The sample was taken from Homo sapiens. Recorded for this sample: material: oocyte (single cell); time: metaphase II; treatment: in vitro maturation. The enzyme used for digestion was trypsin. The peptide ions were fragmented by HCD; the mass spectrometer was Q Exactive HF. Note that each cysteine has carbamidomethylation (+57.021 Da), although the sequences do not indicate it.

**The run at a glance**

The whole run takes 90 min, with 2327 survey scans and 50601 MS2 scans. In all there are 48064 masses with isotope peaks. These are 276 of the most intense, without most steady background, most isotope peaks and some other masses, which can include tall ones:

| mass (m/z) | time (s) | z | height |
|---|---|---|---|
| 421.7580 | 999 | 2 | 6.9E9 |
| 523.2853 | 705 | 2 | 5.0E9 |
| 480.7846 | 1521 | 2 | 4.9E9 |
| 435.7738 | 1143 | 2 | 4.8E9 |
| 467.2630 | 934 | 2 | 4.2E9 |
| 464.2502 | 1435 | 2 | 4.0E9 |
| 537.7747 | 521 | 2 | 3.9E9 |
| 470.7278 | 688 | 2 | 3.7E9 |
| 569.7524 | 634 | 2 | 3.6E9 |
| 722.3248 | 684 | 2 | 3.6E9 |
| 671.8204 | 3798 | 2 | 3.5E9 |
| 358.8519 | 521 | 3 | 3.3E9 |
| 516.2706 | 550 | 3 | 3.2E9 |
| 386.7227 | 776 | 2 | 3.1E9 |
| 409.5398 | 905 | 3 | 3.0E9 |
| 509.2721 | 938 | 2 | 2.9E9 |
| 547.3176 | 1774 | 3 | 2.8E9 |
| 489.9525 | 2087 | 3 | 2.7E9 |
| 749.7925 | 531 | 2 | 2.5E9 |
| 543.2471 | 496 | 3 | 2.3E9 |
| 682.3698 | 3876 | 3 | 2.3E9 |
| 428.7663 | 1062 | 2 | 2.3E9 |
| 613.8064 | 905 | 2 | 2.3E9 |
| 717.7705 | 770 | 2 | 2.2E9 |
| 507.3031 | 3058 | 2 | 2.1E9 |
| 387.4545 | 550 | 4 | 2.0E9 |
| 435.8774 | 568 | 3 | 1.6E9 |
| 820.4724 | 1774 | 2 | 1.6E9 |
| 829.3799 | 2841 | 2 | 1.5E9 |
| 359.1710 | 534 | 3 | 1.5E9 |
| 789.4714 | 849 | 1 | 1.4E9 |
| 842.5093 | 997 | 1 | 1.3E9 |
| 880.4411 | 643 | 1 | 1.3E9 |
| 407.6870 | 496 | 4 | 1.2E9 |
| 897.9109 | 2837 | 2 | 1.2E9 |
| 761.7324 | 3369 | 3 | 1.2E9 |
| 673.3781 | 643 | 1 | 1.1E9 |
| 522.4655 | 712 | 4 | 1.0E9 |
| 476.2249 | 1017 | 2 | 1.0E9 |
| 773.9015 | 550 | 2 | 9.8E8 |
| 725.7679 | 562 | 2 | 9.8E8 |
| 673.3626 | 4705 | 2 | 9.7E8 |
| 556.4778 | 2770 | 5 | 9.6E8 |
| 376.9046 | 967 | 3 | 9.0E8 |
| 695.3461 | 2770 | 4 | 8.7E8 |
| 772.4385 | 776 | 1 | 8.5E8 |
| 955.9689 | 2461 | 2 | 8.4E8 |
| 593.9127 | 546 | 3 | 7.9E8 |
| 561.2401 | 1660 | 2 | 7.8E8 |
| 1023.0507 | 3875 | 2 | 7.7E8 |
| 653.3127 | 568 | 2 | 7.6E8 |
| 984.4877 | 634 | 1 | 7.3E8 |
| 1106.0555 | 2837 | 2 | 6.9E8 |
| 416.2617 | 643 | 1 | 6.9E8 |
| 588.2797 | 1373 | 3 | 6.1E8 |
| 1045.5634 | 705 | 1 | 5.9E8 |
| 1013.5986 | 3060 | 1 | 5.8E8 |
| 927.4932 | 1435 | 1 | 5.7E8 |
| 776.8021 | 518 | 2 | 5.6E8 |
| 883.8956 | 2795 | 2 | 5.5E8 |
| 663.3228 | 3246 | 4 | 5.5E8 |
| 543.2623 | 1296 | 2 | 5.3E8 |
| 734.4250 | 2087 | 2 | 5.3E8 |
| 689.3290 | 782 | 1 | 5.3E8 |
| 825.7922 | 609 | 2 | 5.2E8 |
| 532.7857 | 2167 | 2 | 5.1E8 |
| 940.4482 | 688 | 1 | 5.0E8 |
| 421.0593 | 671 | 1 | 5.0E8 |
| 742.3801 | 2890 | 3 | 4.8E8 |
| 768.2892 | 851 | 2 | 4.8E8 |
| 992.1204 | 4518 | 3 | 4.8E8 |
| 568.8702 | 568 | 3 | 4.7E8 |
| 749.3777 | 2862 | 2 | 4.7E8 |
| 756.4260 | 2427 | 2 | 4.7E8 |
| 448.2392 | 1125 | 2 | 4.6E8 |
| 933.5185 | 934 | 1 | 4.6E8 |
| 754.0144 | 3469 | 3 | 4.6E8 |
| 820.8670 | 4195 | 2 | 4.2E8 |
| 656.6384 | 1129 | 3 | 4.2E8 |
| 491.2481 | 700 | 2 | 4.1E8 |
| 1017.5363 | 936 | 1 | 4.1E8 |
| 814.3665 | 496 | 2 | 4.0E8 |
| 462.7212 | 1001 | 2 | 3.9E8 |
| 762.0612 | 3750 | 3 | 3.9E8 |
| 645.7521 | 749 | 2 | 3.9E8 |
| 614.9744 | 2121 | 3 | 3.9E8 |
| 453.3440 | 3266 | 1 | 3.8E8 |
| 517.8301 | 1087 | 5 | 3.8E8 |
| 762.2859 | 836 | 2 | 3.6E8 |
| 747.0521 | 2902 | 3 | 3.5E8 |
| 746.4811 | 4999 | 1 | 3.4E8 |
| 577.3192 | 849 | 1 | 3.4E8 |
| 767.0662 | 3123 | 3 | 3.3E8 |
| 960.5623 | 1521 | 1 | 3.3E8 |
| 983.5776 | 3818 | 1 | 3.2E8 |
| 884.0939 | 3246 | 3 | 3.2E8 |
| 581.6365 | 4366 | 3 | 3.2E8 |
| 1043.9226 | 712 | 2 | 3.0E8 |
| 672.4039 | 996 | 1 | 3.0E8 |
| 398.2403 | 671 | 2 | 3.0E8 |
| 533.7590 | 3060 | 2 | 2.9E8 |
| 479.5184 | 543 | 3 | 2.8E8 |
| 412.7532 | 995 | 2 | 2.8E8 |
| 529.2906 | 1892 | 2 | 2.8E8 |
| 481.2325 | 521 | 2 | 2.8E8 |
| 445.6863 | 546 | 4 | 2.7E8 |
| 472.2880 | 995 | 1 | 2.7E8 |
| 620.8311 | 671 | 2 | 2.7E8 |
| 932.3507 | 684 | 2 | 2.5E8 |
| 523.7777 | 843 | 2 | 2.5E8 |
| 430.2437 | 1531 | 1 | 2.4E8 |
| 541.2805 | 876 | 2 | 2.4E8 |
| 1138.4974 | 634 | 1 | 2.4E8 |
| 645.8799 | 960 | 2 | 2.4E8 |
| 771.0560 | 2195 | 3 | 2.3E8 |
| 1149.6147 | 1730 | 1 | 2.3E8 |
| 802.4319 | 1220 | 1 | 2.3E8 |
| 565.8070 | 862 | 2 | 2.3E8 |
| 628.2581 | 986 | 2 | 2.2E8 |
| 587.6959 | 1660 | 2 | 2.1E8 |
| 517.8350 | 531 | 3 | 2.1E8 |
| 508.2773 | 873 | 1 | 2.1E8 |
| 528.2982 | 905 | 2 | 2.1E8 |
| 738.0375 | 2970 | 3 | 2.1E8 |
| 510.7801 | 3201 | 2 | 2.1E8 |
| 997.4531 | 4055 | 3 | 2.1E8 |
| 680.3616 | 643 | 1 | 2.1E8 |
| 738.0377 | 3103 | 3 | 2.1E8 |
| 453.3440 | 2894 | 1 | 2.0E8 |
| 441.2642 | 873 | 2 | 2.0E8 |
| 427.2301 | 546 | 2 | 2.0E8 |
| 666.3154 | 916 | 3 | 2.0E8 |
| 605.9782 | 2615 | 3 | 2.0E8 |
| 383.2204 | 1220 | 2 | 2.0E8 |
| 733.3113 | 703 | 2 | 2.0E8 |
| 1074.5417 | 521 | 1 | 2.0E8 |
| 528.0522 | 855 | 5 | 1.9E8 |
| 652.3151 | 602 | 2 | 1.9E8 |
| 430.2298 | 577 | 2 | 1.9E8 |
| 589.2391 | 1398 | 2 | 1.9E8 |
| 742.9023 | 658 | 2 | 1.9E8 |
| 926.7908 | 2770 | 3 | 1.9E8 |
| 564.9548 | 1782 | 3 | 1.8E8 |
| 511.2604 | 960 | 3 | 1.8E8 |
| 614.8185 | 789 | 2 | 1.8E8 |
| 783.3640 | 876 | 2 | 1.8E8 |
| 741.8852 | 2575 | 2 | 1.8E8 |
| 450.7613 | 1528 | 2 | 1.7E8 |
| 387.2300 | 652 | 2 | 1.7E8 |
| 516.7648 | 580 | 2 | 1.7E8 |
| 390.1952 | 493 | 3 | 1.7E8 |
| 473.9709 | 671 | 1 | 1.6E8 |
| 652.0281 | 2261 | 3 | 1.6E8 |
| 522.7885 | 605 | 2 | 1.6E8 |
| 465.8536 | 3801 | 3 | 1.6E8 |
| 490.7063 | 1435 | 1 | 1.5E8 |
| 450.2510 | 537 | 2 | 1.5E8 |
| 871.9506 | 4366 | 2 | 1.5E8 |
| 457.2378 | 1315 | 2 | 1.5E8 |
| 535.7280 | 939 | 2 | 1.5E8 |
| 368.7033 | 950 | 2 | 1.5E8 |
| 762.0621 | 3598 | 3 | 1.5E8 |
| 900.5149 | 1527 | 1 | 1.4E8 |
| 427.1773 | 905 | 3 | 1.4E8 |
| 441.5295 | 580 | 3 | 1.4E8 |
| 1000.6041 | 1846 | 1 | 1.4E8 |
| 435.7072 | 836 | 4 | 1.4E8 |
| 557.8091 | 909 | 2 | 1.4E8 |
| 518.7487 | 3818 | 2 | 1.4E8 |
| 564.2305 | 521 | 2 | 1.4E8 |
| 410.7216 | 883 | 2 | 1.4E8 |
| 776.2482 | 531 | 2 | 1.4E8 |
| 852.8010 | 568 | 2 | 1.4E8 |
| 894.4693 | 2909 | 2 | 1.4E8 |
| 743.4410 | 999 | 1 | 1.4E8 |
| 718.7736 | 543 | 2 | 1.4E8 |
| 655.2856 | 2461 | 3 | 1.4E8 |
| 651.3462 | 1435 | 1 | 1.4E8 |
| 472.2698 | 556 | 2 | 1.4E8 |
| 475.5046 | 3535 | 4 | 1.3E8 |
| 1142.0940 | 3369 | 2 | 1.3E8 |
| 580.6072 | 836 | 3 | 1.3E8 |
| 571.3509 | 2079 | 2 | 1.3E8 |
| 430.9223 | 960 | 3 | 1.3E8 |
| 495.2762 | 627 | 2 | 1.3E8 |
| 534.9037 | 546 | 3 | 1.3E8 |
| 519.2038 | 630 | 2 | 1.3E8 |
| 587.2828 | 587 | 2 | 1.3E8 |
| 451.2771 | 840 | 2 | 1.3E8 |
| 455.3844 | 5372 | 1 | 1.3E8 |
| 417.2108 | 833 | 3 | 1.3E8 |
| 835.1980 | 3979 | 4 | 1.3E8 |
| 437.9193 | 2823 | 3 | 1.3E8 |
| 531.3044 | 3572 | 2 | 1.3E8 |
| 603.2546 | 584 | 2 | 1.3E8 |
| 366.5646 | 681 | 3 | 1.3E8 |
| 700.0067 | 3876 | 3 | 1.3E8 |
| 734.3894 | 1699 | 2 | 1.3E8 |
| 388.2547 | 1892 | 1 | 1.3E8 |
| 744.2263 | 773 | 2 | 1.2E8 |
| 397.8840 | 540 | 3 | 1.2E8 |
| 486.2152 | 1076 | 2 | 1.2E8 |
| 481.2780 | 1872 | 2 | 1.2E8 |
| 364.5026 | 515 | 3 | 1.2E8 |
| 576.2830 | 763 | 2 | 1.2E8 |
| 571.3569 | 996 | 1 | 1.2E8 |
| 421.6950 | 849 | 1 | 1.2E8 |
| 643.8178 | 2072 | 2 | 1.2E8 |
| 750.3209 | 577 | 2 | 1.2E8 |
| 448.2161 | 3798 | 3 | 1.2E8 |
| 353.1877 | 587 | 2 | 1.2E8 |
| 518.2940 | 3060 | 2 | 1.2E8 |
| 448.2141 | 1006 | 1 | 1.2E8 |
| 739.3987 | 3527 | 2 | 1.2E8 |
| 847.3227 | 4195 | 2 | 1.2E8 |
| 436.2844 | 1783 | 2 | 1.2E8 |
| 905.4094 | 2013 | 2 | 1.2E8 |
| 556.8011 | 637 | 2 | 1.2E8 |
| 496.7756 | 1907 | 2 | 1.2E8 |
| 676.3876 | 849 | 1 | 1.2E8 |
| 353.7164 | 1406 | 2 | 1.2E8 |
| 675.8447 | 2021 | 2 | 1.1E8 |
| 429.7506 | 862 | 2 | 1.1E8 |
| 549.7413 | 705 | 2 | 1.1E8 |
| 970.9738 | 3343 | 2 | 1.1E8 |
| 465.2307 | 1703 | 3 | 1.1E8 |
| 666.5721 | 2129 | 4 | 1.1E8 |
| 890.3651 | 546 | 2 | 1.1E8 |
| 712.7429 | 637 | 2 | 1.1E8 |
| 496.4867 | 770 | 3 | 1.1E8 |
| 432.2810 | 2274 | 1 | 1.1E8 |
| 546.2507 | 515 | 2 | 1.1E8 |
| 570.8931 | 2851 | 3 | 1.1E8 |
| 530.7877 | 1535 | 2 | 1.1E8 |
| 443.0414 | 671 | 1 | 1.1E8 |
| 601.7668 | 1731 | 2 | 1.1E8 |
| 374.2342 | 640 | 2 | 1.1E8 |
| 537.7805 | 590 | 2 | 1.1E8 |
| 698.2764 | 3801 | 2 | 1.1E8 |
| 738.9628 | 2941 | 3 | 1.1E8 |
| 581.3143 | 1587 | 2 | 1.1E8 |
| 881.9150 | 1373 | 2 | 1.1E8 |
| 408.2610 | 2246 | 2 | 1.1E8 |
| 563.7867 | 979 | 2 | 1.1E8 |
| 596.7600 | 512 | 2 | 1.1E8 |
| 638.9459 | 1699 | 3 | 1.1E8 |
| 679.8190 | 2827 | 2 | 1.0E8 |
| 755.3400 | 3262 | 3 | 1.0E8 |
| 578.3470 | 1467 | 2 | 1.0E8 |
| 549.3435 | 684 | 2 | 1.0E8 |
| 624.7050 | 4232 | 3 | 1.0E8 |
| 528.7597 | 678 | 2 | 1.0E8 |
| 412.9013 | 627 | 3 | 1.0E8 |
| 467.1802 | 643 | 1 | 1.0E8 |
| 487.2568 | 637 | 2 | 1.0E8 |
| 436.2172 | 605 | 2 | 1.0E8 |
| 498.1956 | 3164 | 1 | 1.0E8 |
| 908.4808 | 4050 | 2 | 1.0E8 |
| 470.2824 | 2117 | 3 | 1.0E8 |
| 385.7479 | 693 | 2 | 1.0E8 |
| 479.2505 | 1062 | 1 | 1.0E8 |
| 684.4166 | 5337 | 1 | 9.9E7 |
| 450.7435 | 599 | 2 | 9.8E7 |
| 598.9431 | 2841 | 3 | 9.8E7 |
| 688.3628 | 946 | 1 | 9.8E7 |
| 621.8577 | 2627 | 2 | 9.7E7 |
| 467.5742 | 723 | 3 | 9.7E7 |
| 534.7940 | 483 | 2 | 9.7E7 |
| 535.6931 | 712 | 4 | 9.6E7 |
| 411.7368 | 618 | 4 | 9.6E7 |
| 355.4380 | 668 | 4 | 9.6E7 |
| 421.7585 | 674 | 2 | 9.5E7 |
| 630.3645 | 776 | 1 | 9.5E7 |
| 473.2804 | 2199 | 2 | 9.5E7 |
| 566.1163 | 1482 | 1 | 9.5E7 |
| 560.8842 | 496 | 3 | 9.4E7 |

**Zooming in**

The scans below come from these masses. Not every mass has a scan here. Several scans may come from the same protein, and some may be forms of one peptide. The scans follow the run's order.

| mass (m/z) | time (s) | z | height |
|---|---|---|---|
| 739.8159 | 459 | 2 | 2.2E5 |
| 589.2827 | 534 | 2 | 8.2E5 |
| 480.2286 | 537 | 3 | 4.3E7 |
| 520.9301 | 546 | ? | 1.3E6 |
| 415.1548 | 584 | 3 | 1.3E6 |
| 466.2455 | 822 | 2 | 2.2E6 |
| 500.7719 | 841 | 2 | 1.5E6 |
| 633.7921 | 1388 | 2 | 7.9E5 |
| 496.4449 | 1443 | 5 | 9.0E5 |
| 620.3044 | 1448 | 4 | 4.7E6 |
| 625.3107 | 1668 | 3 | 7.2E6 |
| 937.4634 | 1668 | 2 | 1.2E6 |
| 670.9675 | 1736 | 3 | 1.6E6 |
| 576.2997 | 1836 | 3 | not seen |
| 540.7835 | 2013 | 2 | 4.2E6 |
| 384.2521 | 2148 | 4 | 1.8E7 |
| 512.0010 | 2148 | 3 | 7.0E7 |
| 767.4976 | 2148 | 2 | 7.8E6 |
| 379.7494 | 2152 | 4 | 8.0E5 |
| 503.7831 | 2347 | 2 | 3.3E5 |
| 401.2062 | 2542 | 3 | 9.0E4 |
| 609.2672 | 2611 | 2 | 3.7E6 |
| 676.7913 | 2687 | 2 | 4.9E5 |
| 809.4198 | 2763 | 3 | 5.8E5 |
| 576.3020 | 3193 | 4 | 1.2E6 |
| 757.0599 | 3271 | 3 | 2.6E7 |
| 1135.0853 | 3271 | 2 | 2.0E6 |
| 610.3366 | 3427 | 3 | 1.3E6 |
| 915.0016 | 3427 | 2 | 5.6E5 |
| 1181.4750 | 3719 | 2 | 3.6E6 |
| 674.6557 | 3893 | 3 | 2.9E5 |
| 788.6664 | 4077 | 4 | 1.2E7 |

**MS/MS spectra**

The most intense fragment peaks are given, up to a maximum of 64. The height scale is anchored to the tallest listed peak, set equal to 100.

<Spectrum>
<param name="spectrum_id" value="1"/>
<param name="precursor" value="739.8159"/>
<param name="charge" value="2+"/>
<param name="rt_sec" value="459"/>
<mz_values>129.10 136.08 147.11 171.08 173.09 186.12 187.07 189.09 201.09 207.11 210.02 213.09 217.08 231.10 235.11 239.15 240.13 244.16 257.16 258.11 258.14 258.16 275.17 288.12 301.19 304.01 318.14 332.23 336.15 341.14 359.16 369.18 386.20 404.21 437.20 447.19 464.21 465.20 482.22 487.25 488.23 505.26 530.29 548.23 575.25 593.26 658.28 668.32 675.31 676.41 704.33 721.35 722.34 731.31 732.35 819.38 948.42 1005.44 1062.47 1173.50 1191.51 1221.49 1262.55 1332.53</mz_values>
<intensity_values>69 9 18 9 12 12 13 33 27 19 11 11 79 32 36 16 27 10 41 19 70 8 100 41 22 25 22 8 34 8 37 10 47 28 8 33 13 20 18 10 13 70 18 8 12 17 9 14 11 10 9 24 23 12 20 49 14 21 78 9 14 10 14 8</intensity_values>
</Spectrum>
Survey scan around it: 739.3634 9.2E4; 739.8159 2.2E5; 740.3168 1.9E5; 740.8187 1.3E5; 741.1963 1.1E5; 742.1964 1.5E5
Best match: SEAEGGESSDTQGPK (99%)
Fragment assignments:
147.11  y1
244.16  y2
301.19  y3
530.29  y5
732.35  y7
819.38  y8
948.42  y9
1005.44  y10
1062.47  y11
1191.51  y12
1262.55  y13
217.08  b2
288.12  b3
1332.53  b14
129.10  y1-H2O
1173.50  y12-H2O
189.09  a2
731.31  precursor-NH3²⁺
258.11  internal AEG

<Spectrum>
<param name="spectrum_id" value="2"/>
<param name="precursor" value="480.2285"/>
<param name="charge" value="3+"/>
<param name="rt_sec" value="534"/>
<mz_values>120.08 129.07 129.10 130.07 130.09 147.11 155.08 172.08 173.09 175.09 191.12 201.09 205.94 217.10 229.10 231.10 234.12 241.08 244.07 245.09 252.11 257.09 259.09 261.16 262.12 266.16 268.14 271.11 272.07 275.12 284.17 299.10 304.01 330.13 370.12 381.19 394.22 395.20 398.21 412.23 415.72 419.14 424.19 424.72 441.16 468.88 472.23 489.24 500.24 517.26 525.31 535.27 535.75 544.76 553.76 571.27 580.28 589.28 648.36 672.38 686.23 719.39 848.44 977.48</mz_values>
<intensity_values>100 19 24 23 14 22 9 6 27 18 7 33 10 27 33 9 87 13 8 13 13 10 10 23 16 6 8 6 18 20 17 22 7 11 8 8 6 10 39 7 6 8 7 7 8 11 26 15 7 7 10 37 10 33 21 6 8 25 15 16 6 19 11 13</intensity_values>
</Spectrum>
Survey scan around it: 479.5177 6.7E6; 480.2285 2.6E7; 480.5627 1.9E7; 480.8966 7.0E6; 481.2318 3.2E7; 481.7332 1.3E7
Best match: NFAEEEAIHHNK (99%)
Fragment assignments:
147.11  y1
261.16  y2
398.21  y3
535.27  y4
268.14  y4²⁺
648.36  y5
719.39  y6
848.44  y7
424.72  y7²⁺
977.48  y8
489.24  y8²⁺
553.76  y9²⁺
589.28  y10²⁺
262.12  b2
129.10  y1-H2O
130.09  y1-NH3
381.19  y3-NH3
517.26  y4-H2O
415.72  y7-H2O²⁺
544.76  y9-H2O²⁺
580.28  y10-H2O²⁺
245.09  b2-NH3
234.12  a2
173.09  internal AE-CO
201.09  internal AE
231.10  internal EE-CO
241.08  internal EE-H2O
252.11  internal HN
259.09  internal EE
275.12  internal HH
330.13  internal AEE
120.08  immonium F

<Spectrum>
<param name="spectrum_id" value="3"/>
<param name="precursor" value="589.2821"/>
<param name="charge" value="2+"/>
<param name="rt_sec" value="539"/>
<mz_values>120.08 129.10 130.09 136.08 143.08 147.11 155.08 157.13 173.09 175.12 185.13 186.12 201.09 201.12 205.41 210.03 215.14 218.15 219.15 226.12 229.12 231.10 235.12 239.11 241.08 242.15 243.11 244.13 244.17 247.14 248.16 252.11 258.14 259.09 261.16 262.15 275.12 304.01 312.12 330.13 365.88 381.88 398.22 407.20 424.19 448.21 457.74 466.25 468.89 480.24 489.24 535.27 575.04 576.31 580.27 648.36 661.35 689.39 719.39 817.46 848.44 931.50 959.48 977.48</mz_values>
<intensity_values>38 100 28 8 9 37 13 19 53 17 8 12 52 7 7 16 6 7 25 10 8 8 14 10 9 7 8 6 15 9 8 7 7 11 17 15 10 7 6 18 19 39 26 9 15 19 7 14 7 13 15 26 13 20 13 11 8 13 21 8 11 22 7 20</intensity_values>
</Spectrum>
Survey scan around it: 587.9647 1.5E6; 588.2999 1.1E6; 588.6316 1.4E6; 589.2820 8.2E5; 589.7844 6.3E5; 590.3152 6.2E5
Against scan 2, the neutral mass is about 261.11 Da lighter. Shared peaks include that scan's y2, y3, y4, y5, y6, y7, y8 and y8²⁺.
Best match: AEEEAIHHNK (99%)
Fragment assignments:
147.11  y1
261.16  y2
398.22  y3
535.27  y4
648.36  y5
719.39  y6
848.44  y7
977.48  y8
489.24  y8²⁺
201.09  b2
330.13  b3
129.10  y1-H2O
130.09  y1-NH3
244.13  y2-NH3
959.48  y8-H2O
480.24  y8-H2O²⁺
312.12  b3-H2O
173.09  a2
580.27  precursor-H2O²⁺

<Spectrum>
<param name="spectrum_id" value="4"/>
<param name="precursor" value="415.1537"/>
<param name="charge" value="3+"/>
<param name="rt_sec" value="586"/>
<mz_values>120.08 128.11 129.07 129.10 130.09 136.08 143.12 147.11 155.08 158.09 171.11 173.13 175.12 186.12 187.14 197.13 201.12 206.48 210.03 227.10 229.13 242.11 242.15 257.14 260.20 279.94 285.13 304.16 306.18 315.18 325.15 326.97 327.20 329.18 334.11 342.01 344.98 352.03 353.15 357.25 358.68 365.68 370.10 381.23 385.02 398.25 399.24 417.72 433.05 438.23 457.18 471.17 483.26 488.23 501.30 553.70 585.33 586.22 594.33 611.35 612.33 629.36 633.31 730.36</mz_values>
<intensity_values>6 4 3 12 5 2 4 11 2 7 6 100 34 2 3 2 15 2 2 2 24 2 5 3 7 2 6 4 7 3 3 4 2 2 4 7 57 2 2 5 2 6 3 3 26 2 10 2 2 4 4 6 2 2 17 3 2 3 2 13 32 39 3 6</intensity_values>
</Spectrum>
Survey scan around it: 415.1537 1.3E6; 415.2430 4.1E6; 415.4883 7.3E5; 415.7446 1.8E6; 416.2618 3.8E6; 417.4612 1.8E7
Best match: HFGDEDQAMR, carrying a calcium ion in place of two protons (+37.947 Da) at an undetermined site (40%); or anything else (60%)
Fragment assignments:
175.12  y1
553.70  y9²⁺
285.13  b2
457.18  b4
586.22  b5
370.10  b6²⁺
158.09  y1-NH3
488.23  y4-NH3
257.14  a2
120.08  immonium F

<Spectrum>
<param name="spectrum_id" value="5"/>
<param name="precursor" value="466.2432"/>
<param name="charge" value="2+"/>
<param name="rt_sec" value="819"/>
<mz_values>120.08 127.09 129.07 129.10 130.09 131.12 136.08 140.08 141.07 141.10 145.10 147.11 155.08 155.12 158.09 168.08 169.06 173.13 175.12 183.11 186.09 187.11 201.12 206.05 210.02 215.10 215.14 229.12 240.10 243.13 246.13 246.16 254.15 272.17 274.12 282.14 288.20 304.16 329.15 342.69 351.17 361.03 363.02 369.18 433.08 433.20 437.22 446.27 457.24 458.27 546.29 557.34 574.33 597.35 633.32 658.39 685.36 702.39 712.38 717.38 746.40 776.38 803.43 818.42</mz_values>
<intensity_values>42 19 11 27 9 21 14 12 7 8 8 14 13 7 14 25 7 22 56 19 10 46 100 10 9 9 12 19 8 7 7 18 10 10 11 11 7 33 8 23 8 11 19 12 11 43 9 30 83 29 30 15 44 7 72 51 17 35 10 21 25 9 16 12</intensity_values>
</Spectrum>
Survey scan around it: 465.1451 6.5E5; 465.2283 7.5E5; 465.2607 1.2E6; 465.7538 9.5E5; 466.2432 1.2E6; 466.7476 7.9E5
Best match: QGLSLEER (90%)
Fragment assignments:
175.12  y1
304.16  y2
433.20  y3
546.29  y4
633.32  y5
746.40  y6
803.43  y7
186.09  b2
168.08  b2-H2O
169.06  b2-NH3
282.14  b3-NH3
369.18  b4-NH3
158.09  a2
457.24  precursor-H2O²⁺

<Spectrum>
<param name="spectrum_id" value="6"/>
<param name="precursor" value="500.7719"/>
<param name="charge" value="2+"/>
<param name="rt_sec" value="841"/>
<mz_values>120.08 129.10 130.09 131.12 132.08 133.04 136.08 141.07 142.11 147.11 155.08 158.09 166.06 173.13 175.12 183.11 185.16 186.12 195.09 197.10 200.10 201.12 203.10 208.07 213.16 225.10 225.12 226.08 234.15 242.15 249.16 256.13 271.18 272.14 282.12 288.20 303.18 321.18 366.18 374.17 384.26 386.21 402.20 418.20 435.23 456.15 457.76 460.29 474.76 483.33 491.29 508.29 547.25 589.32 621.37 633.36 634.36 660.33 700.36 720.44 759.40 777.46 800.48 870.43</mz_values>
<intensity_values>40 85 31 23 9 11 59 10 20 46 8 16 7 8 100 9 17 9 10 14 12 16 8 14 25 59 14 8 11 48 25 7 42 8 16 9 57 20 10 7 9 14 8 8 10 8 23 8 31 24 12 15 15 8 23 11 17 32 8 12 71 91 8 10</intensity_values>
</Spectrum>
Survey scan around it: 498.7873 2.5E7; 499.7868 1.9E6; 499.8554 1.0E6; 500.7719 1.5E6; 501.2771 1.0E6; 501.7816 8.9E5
Best match: IQVLEDQR (90%)
Fragment assignments:
175.12  y1
303.18  y2
418.20  y3
547.25  y4
660.33  y5
759.40  y6
242.15  b2
158.09  y1-NH3
870.43  y7-NH3
435.23  y7-H2O²⁺
225.12  b2-NH3

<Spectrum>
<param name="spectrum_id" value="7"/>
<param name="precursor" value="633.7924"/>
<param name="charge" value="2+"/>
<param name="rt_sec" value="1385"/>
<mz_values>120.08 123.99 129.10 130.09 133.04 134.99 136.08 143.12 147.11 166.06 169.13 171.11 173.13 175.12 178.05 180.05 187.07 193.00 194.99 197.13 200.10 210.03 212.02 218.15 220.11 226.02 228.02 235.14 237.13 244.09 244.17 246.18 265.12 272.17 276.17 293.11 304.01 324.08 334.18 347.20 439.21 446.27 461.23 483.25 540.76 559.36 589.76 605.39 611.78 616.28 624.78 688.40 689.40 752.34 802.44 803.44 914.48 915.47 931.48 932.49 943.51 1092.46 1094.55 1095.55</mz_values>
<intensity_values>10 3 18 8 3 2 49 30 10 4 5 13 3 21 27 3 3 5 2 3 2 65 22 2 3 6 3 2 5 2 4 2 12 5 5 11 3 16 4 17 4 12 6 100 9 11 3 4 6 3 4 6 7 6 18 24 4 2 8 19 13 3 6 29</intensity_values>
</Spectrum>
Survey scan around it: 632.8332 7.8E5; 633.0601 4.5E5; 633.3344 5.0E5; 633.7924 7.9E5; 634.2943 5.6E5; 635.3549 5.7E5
Best match: GEDPVPTCLTR with a sodium ion in place of a proton (+21.982 Da); the site is not settled (25%); or anything else (75%)
Fragment assignments:
175.12  y1
276.17  y2
943.51  y8
540.76  y9²⁺
187.07  b2
324.08  b3
1092.46  b10
624.78  precursor-H2O²⁺
133.04  immonium C(cam)

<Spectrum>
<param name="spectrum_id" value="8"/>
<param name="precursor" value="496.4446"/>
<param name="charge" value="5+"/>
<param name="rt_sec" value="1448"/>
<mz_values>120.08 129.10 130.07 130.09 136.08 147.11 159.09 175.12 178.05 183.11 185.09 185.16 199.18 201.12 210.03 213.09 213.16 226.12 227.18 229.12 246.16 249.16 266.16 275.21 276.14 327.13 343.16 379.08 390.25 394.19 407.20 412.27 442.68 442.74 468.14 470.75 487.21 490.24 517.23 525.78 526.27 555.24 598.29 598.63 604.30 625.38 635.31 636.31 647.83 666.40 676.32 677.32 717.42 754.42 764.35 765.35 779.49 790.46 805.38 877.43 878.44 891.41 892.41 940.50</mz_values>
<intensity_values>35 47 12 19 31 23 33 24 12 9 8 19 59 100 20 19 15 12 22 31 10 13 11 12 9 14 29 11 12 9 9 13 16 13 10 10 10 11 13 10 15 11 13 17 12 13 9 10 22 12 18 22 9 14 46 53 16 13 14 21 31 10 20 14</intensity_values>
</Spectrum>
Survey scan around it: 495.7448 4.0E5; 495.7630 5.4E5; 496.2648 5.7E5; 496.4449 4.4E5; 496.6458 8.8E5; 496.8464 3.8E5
Best match: DLNPDIGTDKDPEQWENVHKK (99%)
Fragment assignments:
147.11  y1
275.21  y2
412.27  y3
625.38  y5
754.42  y6
940.50  y7
470.75  y7²⁺
647.83  y10²⁺
877.43  y14²⁺
604.30  y15³⁺
229.12  b2
343.16  b3
555.24  b5
129.10  y1-H2O
130.09  y1-NH3
525.78  y8-H2O²⁺
526.27  y8-NH3²⁺
201.12  a2
327.13  internal NPD
159.09  immonium W

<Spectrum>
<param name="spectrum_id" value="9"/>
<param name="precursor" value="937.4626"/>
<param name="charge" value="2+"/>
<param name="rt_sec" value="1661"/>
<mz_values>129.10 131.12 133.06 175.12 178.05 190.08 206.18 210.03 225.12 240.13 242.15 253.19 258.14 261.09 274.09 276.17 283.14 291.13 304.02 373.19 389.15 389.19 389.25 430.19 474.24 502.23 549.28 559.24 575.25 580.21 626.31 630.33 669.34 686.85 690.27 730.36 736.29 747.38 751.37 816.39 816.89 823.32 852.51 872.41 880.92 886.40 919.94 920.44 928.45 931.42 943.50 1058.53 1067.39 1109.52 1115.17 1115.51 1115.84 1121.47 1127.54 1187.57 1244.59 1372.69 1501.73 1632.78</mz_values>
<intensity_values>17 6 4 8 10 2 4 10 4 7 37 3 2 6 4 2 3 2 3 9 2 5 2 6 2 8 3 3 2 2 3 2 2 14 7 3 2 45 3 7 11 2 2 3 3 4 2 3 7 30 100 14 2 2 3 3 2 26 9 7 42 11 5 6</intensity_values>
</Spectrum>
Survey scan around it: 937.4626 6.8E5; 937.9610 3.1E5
Best match: LQMEKGEDPVPTCLTR (99%)
Fragment assignments:
175.12  y1
276.17  y2
389.25  y3
549.28  y4
747.38  y6
943.50  y8
1058.53  y9
1187.57  y10
1244.59  y11
1372.69  y12
686.85  y12²⁺
1501.73  y13
751.37  y13²⁺
1632.78  y14
816.89  y14²⁺
880.92  y15²⁺
242.15  b2
373.19  b3
502.23  b4
630.33  b5
816.39  b7
931.42  b8
1127.54  b10
730.36  y6-NH3
872.41  y15-NH3²⁺
225.12  b2-NH3
669.34  b6-H2O
474.24  a4
928.45  precursor-H2O²⁺
240.13  internal EK-H2O
258.14  internal EK
261.09  internal ME
389.15  internal QME
389.19  internal MEK
430.19  internal KGED

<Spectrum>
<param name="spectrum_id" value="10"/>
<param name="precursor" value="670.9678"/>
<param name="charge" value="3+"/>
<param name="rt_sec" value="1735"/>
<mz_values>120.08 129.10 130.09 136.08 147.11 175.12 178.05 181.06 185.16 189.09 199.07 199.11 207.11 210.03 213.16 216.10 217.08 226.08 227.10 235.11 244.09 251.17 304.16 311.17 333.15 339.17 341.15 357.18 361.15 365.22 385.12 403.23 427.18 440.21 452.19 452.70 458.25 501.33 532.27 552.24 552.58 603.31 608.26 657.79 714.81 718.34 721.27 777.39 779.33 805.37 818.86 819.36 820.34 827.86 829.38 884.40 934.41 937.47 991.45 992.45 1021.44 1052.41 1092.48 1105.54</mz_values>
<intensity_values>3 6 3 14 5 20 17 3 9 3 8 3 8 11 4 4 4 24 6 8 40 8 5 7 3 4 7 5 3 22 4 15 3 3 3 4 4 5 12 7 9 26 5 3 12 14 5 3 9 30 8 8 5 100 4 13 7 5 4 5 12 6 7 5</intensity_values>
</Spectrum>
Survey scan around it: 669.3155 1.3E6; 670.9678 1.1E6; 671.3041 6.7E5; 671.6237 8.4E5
Best match: none found

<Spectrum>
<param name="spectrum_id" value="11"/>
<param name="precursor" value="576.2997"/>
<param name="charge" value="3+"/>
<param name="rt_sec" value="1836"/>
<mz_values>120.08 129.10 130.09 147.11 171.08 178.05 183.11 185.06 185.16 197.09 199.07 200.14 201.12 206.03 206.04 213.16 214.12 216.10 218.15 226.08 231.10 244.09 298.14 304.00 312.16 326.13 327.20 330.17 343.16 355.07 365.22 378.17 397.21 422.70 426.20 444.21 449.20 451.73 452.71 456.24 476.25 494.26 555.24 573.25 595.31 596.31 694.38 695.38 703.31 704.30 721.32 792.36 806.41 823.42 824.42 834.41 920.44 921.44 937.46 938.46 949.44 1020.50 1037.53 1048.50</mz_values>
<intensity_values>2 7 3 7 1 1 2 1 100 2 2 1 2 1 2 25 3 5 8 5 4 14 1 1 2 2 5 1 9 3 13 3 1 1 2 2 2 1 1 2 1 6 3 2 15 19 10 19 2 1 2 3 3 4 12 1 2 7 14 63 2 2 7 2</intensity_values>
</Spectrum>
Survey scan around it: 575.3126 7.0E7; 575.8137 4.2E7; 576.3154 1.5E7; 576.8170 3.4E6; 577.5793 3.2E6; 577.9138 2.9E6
Best match: unassigned

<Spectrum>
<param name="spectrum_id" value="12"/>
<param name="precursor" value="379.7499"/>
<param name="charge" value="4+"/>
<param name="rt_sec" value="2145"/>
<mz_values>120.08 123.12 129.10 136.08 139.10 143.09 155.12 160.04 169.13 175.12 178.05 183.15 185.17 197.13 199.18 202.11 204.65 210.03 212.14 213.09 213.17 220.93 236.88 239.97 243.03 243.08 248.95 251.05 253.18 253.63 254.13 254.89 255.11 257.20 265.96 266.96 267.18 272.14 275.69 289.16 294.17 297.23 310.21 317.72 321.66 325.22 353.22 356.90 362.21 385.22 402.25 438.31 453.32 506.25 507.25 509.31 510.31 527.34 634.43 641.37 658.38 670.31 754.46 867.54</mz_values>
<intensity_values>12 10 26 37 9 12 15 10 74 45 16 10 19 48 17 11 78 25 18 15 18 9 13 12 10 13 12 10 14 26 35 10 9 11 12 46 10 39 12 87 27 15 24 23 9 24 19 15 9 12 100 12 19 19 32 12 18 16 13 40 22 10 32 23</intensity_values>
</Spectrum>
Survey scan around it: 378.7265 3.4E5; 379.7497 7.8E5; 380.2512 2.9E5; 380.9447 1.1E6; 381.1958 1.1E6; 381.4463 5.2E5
Best match: KKPVPVLLGS(-h2o)LLNR (85%); or anything else (15%)
Fragment assignments:
175.12  y1
289.16  y2
402.25  y3
641.37  y6
754.46  y7
867.54  y8
257.20  b2
129.10  b2²⁺
453.32  b4
275.69  b5²⁺
325.22  b6²⁺
438.31  b8²⁺
272.14  y2-NH3
385.22  y3-NH3
267.18  b5-NH3²⁺
310.21  internal PVL
353.22  internal LLGS(-h2o)

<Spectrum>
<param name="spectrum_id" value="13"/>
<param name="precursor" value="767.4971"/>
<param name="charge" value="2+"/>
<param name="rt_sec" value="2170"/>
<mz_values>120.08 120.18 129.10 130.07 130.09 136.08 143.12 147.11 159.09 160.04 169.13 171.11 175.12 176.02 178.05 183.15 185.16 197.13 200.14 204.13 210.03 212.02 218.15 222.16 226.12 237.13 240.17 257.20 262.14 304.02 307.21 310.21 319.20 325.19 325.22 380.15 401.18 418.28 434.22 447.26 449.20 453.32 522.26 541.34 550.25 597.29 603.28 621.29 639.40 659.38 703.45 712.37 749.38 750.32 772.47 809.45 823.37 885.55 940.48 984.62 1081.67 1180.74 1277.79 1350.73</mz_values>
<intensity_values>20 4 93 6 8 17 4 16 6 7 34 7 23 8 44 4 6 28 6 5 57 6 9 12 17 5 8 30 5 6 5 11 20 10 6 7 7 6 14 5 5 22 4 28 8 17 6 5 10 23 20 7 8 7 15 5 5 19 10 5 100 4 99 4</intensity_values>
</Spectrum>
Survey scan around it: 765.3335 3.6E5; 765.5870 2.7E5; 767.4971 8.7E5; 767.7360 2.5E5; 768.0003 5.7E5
Against scan 12, the neutral mass is about 18.01 Da heavier. Shared peaks include scan 12's b2, b4 and y1. Moved by the same mass: scan 12's y6 to 659.38, y7 to 772.47, y8 to 885.55.
Best match: KKPVPVLLGSLLNR (99%)
Fragment assignments:
175.12  y1
659.38  y6
772.47  y7
885.55  y8
984.62  y9
1081.67  y10
541.34  y10²⁺
1180.74  y11
1277.79  y12
639.40  y12²⁺
703.45  y13²⁺
257.20  b2
453.32  b4
240.17  b2-NH3
310.21  internal PVL
325.22  internal KPV

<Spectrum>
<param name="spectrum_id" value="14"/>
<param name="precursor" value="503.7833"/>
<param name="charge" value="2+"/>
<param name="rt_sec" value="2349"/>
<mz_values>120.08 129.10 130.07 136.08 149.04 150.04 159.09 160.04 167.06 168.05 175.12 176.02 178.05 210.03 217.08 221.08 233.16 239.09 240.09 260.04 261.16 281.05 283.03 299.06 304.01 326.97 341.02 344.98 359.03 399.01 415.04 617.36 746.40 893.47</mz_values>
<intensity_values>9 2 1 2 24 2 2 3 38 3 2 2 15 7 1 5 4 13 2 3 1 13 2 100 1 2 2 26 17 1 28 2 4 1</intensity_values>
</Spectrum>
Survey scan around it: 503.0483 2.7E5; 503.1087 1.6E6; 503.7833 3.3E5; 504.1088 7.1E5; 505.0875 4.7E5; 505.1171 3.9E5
Best match: LFELTVER (90%)
Fragment assignments:
175.12  y1
617.36  y5
746.40  y6
893.47  y7
261.16  b2
233.16  a2
120.08  immonium F

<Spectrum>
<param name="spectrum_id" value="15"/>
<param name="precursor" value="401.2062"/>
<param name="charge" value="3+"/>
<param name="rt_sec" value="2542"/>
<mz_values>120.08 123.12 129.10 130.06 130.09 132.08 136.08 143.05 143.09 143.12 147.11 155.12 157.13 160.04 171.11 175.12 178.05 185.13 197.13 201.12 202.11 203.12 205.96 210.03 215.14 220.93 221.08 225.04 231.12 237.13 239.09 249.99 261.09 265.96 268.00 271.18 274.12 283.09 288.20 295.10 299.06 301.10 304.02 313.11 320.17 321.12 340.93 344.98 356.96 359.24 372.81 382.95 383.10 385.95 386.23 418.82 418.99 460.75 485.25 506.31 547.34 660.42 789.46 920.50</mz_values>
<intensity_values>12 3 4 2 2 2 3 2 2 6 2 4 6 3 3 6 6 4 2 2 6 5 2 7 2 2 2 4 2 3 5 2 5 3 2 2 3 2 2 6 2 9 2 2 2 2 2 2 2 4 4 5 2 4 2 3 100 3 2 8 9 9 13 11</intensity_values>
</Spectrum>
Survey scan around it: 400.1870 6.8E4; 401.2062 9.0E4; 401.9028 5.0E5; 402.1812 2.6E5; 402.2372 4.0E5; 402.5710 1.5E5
Best match: DWELQVHFK (80%); or anything else (20%)
Fragment assignments:
147.11  y1
386.23  y6²⁺
129.10  y1-H2O
130.09  y1-NH3
274.12  a2
120.08  immonium F
Probable co-eluting peptide: IAVMELFRPK (3+), giving b2 185.13, y4 547.34, y5 660.42, y6 789.46, y7 920.50

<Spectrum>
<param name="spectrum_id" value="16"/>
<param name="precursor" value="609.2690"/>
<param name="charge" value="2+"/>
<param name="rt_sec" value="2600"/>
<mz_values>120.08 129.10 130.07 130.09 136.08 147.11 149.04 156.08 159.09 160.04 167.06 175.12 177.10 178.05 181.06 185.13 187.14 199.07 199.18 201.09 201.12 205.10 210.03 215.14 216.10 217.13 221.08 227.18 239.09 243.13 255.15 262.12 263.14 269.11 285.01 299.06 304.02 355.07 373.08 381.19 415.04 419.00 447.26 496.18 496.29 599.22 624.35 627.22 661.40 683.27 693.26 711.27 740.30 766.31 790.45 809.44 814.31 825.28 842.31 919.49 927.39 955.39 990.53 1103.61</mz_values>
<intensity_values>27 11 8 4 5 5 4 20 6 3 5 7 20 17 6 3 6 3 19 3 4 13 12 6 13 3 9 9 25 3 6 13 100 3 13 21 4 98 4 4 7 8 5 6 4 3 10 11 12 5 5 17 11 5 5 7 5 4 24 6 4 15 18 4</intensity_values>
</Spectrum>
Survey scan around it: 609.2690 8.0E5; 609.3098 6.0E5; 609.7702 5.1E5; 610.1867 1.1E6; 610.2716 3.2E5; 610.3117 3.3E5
Best match: SQDDQHMLPF (60%); or anything else (40%)
Fragment assignments:
263.14  y2
216.10  b2
711.27  b6
842.31  b7
955.39  b8
199.07  b2-NH3
693.26  b6-H2O
825.28  b7-NH3
683.27  a6
814.31  a7
927.39  a8
496.18  internal DDQH
120.08  immonium F

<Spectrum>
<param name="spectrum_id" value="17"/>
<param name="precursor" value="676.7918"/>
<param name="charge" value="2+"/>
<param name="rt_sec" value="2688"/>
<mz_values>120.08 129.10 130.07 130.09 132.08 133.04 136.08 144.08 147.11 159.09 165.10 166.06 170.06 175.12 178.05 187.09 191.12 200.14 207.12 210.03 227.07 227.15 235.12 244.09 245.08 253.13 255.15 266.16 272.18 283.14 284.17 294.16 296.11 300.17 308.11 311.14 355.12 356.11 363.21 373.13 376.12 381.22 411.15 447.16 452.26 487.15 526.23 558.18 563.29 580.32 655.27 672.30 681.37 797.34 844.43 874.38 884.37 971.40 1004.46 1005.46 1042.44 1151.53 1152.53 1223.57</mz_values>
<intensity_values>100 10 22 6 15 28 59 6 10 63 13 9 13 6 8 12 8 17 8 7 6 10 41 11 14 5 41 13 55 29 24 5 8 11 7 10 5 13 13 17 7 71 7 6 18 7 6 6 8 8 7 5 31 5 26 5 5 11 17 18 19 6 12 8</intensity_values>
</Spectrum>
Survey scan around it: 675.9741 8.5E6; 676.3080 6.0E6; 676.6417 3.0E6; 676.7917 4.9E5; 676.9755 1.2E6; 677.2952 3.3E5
Best match: YFASSFEWCR (99%)
Fragment assignments:
175.12  y1
797.34  y5
884.37  y6
971.40  y7
1042.44  y8
311.14  b2
283.14  a2
120.08  immonium F
133.04  immonium C(cam)
136.08  immonium Y
159.09  immonium W
Probable co-eluting peptide: WLQDEMAFCYTQAPHK (3+), giving y1 147.11, y2 284.17, b2 300.17, y3 381.22, y4 452.26, y5 580.32, b5 672.30, y6 681.37, y7 844.43, b7 874.38, y8 1004.46, y9 1151.53

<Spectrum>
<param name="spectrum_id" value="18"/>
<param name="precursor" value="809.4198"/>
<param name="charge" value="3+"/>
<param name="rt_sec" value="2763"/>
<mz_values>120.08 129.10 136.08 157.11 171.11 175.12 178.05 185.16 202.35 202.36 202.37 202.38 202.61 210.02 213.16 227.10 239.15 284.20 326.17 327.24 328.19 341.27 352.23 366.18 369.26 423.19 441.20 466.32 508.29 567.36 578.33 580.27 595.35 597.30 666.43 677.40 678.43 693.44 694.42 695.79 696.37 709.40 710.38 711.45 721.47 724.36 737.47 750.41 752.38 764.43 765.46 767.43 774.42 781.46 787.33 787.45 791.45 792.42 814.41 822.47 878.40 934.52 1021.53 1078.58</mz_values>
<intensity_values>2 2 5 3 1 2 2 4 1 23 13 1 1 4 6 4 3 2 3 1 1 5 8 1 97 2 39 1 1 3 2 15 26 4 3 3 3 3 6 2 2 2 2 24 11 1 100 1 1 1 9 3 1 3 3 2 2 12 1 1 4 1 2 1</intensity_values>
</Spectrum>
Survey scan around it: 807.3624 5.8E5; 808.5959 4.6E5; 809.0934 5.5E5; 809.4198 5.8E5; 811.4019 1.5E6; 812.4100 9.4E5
Best match: LRN(deam)PDLIQAGYYSFGLANEKR (65%); or anything else (35%)
Fragment assignments:
175.12  y1
787.45  y7
934.52  y8
1021.53  y9
597.30  b5
710.38  b6
157.11  y1-H2O
580.27  b5-NH3
120.08  immonium F
136.08  immonium Y

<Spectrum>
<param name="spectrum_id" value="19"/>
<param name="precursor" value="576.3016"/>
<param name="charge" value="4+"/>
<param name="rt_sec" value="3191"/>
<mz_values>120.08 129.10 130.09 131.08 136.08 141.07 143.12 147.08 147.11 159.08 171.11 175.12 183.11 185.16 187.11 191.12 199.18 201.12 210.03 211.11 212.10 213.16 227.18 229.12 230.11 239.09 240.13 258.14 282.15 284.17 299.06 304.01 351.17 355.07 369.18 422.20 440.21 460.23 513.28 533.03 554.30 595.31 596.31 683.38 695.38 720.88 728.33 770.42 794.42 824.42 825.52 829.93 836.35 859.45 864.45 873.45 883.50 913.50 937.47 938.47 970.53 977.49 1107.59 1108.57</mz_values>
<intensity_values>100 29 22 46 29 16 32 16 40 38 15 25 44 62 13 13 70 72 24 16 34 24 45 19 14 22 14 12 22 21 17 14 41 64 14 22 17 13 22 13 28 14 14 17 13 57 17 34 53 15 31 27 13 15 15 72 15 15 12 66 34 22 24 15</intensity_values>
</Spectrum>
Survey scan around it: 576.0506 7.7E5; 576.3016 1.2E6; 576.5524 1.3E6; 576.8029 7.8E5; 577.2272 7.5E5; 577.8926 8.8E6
Best match: EVASAVSAFGYLHSISGITQHK (99%)
Fragment assignments:
147.11  y1
284.17  y2
513.28  y4
683.38  y6
770.42  y7
883.50  y8
970.53  y9
1107.59  y10
554.30  y10²⁺
720.88  y13²⁺
794.42  y14²⁺
829.93  y15²⁺
873.45  y16²⁺
229.12  b2
129.10  y1-H2O
130.09  y1-NH3
864.45  y16-H2O²⁺
211.11  b2-H2O
282.15  b3-H2O
369.18  b4-H2O
440.21  b5-H2O
201.12  a2
131.08  internal AS-CO
141.07  internal AS-H2O
143.12  internal VA-CO
159.08  internal AS
171.11  internal VA
187.11  internal VS
212.10  internal TQ-H2O
230.11  internal TQ
240.13  internal VAS-H2O
258.14  internal VAS
120.08  immonium F
136.08  immonium Y

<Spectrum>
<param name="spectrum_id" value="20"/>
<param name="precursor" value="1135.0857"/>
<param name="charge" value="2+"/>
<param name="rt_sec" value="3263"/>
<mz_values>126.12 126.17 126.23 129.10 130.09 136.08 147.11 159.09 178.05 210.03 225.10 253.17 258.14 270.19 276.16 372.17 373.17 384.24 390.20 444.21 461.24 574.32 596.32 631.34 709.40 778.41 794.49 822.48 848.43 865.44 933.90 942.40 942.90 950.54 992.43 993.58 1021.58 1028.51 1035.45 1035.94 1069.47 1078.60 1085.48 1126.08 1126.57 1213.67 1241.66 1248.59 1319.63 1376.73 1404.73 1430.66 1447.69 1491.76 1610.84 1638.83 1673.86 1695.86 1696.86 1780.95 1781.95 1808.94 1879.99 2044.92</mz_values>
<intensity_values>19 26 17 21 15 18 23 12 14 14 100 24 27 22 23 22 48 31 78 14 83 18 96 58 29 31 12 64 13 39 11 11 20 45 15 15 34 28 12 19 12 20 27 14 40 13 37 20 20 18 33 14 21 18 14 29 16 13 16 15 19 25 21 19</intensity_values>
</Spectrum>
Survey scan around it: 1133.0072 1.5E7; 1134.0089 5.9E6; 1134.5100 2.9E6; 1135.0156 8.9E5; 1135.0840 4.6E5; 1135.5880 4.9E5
Best match: LRNPDLIQAGYYSFGLANEK (99%)
Fragment assignments:
147.11  y1
276.16  y2
390.20  y3
461.24  y4
574.32  y5
631.34  y6
778.41  y7
865.44  y8
1028.51  y9
1248.59  y11
1319.63  y12
1447.69  y13
1673.86  y15
270.19  b2
384.24  b3
596.32  b5
709.40  b6
822.48  b7
950.54  b8
1021.58  b9
1078.60  b10
1241.66  b11
1404.73  b12
1491.76  b13
1638.83  b14
1695.86  b15
848.43  b15²⁺
1808.94  b16
129.10  y1-H2O
130.09  y1-NH3
258.14  y2-H2O
373.17  y3-NH3
444.21  y4-NH3
1430.66  y13-NH3
253.17  b2-NH3
794.49  a7
993.58  a9
1213.67  a11
1376.73  a12
1780.95  a16
1126.08  precursor-H2O²⁺
1126.57  precursor-NH3²⁺
136.08  immonium Y
1696.86  b15 iso1
1781.95  a16 iso1

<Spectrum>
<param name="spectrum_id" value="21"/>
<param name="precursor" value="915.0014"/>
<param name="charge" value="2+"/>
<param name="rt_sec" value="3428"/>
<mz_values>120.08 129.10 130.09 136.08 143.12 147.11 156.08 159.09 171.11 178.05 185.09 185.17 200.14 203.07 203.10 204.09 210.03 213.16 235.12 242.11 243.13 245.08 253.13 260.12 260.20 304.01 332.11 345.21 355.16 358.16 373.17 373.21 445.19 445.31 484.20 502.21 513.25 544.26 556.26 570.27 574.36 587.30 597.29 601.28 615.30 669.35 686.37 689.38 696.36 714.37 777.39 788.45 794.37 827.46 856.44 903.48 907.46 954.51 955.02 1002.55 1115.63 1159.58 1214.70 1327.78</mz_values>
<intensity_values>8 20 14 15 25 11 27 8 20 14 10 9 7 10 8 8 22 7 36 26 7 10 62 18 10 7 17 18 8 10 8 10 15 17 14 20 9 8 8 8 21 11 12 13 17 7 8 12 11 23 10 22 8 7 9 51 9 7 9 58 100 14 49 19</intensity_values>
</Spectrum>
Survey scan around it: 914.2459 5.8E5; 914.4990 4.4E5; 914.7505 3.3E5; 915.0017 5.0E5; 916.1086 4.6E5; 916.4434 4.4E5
Best match: GLSDELVLVDVDEGKLK (99%)
Fragment assignments:
147.11  y1
260.20  y2
445.31  y4
574.36  y5
689.38  y6
788.45  y7
903.48  y8
1002.55  y9
1115.63  y10
1214.70  y11
1327.78  y12
171.11  b2
373.17  b4
502.21  b5
615.30  b6
714.37  b7
827.46  b8
129.10  y1-H2O
130.09  y1-NH3
355.16  b4-H2O
484.20  b5-H2O
597.29  b6-H2O
696.36  b7-H2O
143.12  a2
587.30  a6
686.37  a7
185.17  internal LV-CO
203.07  internal SD
213.16  internal LV
243.13  internal EL
245.08  internal DE
332.11  internal SDE
358.16  internal DEL
445.19  internal LSDE

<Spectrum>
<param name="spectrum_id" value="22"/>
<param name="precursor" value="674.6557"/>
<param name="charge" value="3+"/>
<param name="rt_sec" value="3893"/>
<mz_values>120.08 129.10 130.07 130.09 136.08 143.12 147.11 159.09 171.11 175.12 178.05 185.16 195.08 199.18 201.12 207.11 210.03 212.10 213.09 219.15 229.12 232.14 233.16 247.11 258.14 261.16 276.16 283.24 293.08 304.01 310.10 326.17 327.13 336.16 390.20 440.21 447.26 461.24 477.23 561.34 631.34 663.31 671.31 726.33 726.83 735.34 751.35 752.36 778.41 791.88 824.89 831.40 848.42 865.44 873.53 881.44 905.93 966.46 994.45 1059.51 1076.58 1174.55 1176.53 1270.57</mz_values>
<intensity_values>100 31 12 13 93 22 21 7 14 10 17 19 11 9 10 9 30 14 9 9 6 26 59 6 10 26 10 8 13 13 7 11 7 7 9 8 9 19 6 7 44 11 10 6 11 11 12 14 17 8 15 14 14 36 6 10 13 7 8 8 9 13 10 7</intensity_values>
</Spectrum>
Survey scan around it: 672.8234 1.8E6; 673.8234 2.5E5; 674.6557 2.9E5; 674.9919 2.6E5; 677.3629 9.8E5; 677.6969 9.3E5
Best match: not identified

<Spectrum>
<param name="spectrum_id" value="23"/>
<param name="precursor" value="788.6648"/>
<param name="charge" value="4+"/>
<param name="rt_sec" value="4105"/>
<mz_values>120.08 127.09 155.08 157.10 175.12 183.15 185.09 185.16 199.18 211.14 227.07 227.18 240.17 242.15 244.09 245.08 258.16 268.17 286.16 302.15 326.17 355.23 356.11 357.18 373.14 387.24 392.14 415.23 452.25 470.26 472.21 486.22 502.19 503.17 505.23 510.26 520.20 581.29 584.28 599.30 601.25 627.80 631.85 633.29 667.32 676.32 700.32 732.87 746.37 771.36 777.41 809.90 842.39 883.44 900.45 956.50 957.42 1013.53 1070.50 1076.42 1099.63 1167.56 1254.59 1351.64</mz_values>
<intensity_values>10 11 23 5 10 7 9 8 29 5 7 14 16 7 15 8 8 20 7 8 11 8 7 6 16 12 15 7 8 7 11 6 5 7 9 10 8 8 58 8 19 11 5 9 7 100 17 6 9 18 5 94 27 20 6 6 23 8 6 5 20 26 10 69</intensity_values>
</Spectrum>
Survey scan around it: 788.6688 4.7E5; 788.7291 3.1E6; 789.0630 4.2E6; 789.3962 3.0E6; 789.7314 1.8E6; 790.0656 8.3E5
Best match: unassigned

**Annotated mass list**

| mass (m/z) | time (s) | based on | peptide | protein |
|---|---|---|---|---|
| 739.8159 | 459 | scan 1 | SEAEGGESSDTQGPK | DDX4 |
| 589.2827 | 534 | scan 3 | AEEEAIHHNK | LDHAL6A |
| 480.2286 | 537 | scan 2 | NFAEEEAIHHNK | LDHAL6A |
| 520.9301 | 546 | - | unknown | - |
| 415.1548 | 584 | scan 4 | HFGDEDQAMR with a calcium ion in place of two protons (+37.947 Da) (unlocalised) (only a guess) | NLRP2 (or a close relative), if the peptide is right |
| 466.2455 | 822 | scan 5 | QGLSLEER | ACCSL |
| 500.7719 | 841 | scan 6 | IQVLEDQR | CEP250 |
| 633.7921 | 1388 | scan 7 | GEDPVPTCLTR, carrying a sodium ion in place of a proton (+21.982 Da) at an undetermined site (only a guess) | NLRP2 (or a close relative), if the peptide is right |
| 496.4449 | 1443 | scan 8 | DLNPDIGTDKDPEQWENVHKK | LDHAL6A |
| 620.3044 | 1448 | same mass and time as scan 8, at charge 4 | DLNPDIGTDKDPEQWENVHKK | LDHAL6A |
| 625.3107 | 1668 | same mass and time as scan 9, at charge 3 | LQMEKGEDPVPTCLTR | NLRP2 (or a close relative) |
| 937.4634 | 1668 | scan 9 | LQMEKGEDPVPTCLTR | NLRP2 (or a close relative) |
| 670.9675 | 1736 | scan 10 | unknown | - |
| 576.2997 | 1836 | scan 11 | unknown | - |
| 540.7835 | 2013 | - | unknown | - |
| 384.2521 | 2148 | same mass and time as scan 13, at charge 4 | KKPVPVLLGSLLNR | NLRP2 |
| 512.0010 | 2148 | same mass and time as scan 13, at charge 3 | KKPVPVLLGSLLNR | NLRP2 |
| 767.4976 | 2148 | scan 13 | KKPVPVLLGSLLNR | NLRP2 |
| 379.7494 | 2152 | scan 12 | KKPVPVLLGS(-h2o)LLNR | NLRP2 |
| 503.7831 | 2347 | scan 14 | LFELTVER | LMAN2L |
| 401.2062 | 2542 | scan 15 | DWELQVHFK (uncertain) | LMAN2L, if the peptide is right |
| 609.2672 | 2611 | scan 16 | SQDDQHMLPF (uncertain) | NLRP2, if the peptide is right |
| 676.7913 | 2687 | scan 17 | YFASSFEWCR | FBXO2 |
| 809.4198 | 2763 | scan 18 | LRN(deam)PDLIQAGYYSFGLANEKR (uncertain) | NLRP2, if the peptide is right |
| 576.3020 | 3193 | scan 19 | EVASAVSAFGYLHSISGITQHK | ACCSL |
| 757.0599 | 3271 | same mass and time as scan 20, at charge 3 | LRNPDLIQAGYYSFGLANEK | NLRP2 |
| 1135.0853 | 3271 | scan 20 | LRNPDLIQAGYYSFGLANEK | NLRP2 |
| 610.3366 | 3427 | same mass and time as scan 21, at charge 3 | GLSDELVLVDVDEGKLK | LDHAL6A |
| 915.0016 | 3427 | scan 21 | GLSDELVLVDVDEGKLK | LDHAL6A |
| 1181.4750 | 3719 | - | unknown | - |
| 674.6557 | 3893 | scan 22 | unknown | - |
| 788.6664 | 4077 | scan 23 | unknown | - |

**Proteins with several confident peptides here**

- Scans 2, 3, 8 and 21: 4 peptides of L-lactate dehydrogenase A-like 6A (LDHAL6A, Q6ZMR3). These scans cover residues 11-22, 43-59 and 213-233 of its 332 residues.
- Scans 5 and 19: 2 peptides of Probable inactive 1-aminocyclopropane-1-carboxylate synthase-like protein 2 (ACCSL, Q4AC99). These scans cover residues 51-58 and 413-434 of its 568 residues.
- Scans 9, 12, 13 and 20: 3 peptides of NACHT, LRR and PYD domains-containing protein 2 (NLRP2, Q9NX02). These scans cover residues 311-324, 410-425 and 545-564 of its 1062 residues. 1 of the peptides could also come from a close relative. Scans 4, 7, 16 and 18 may belong here too.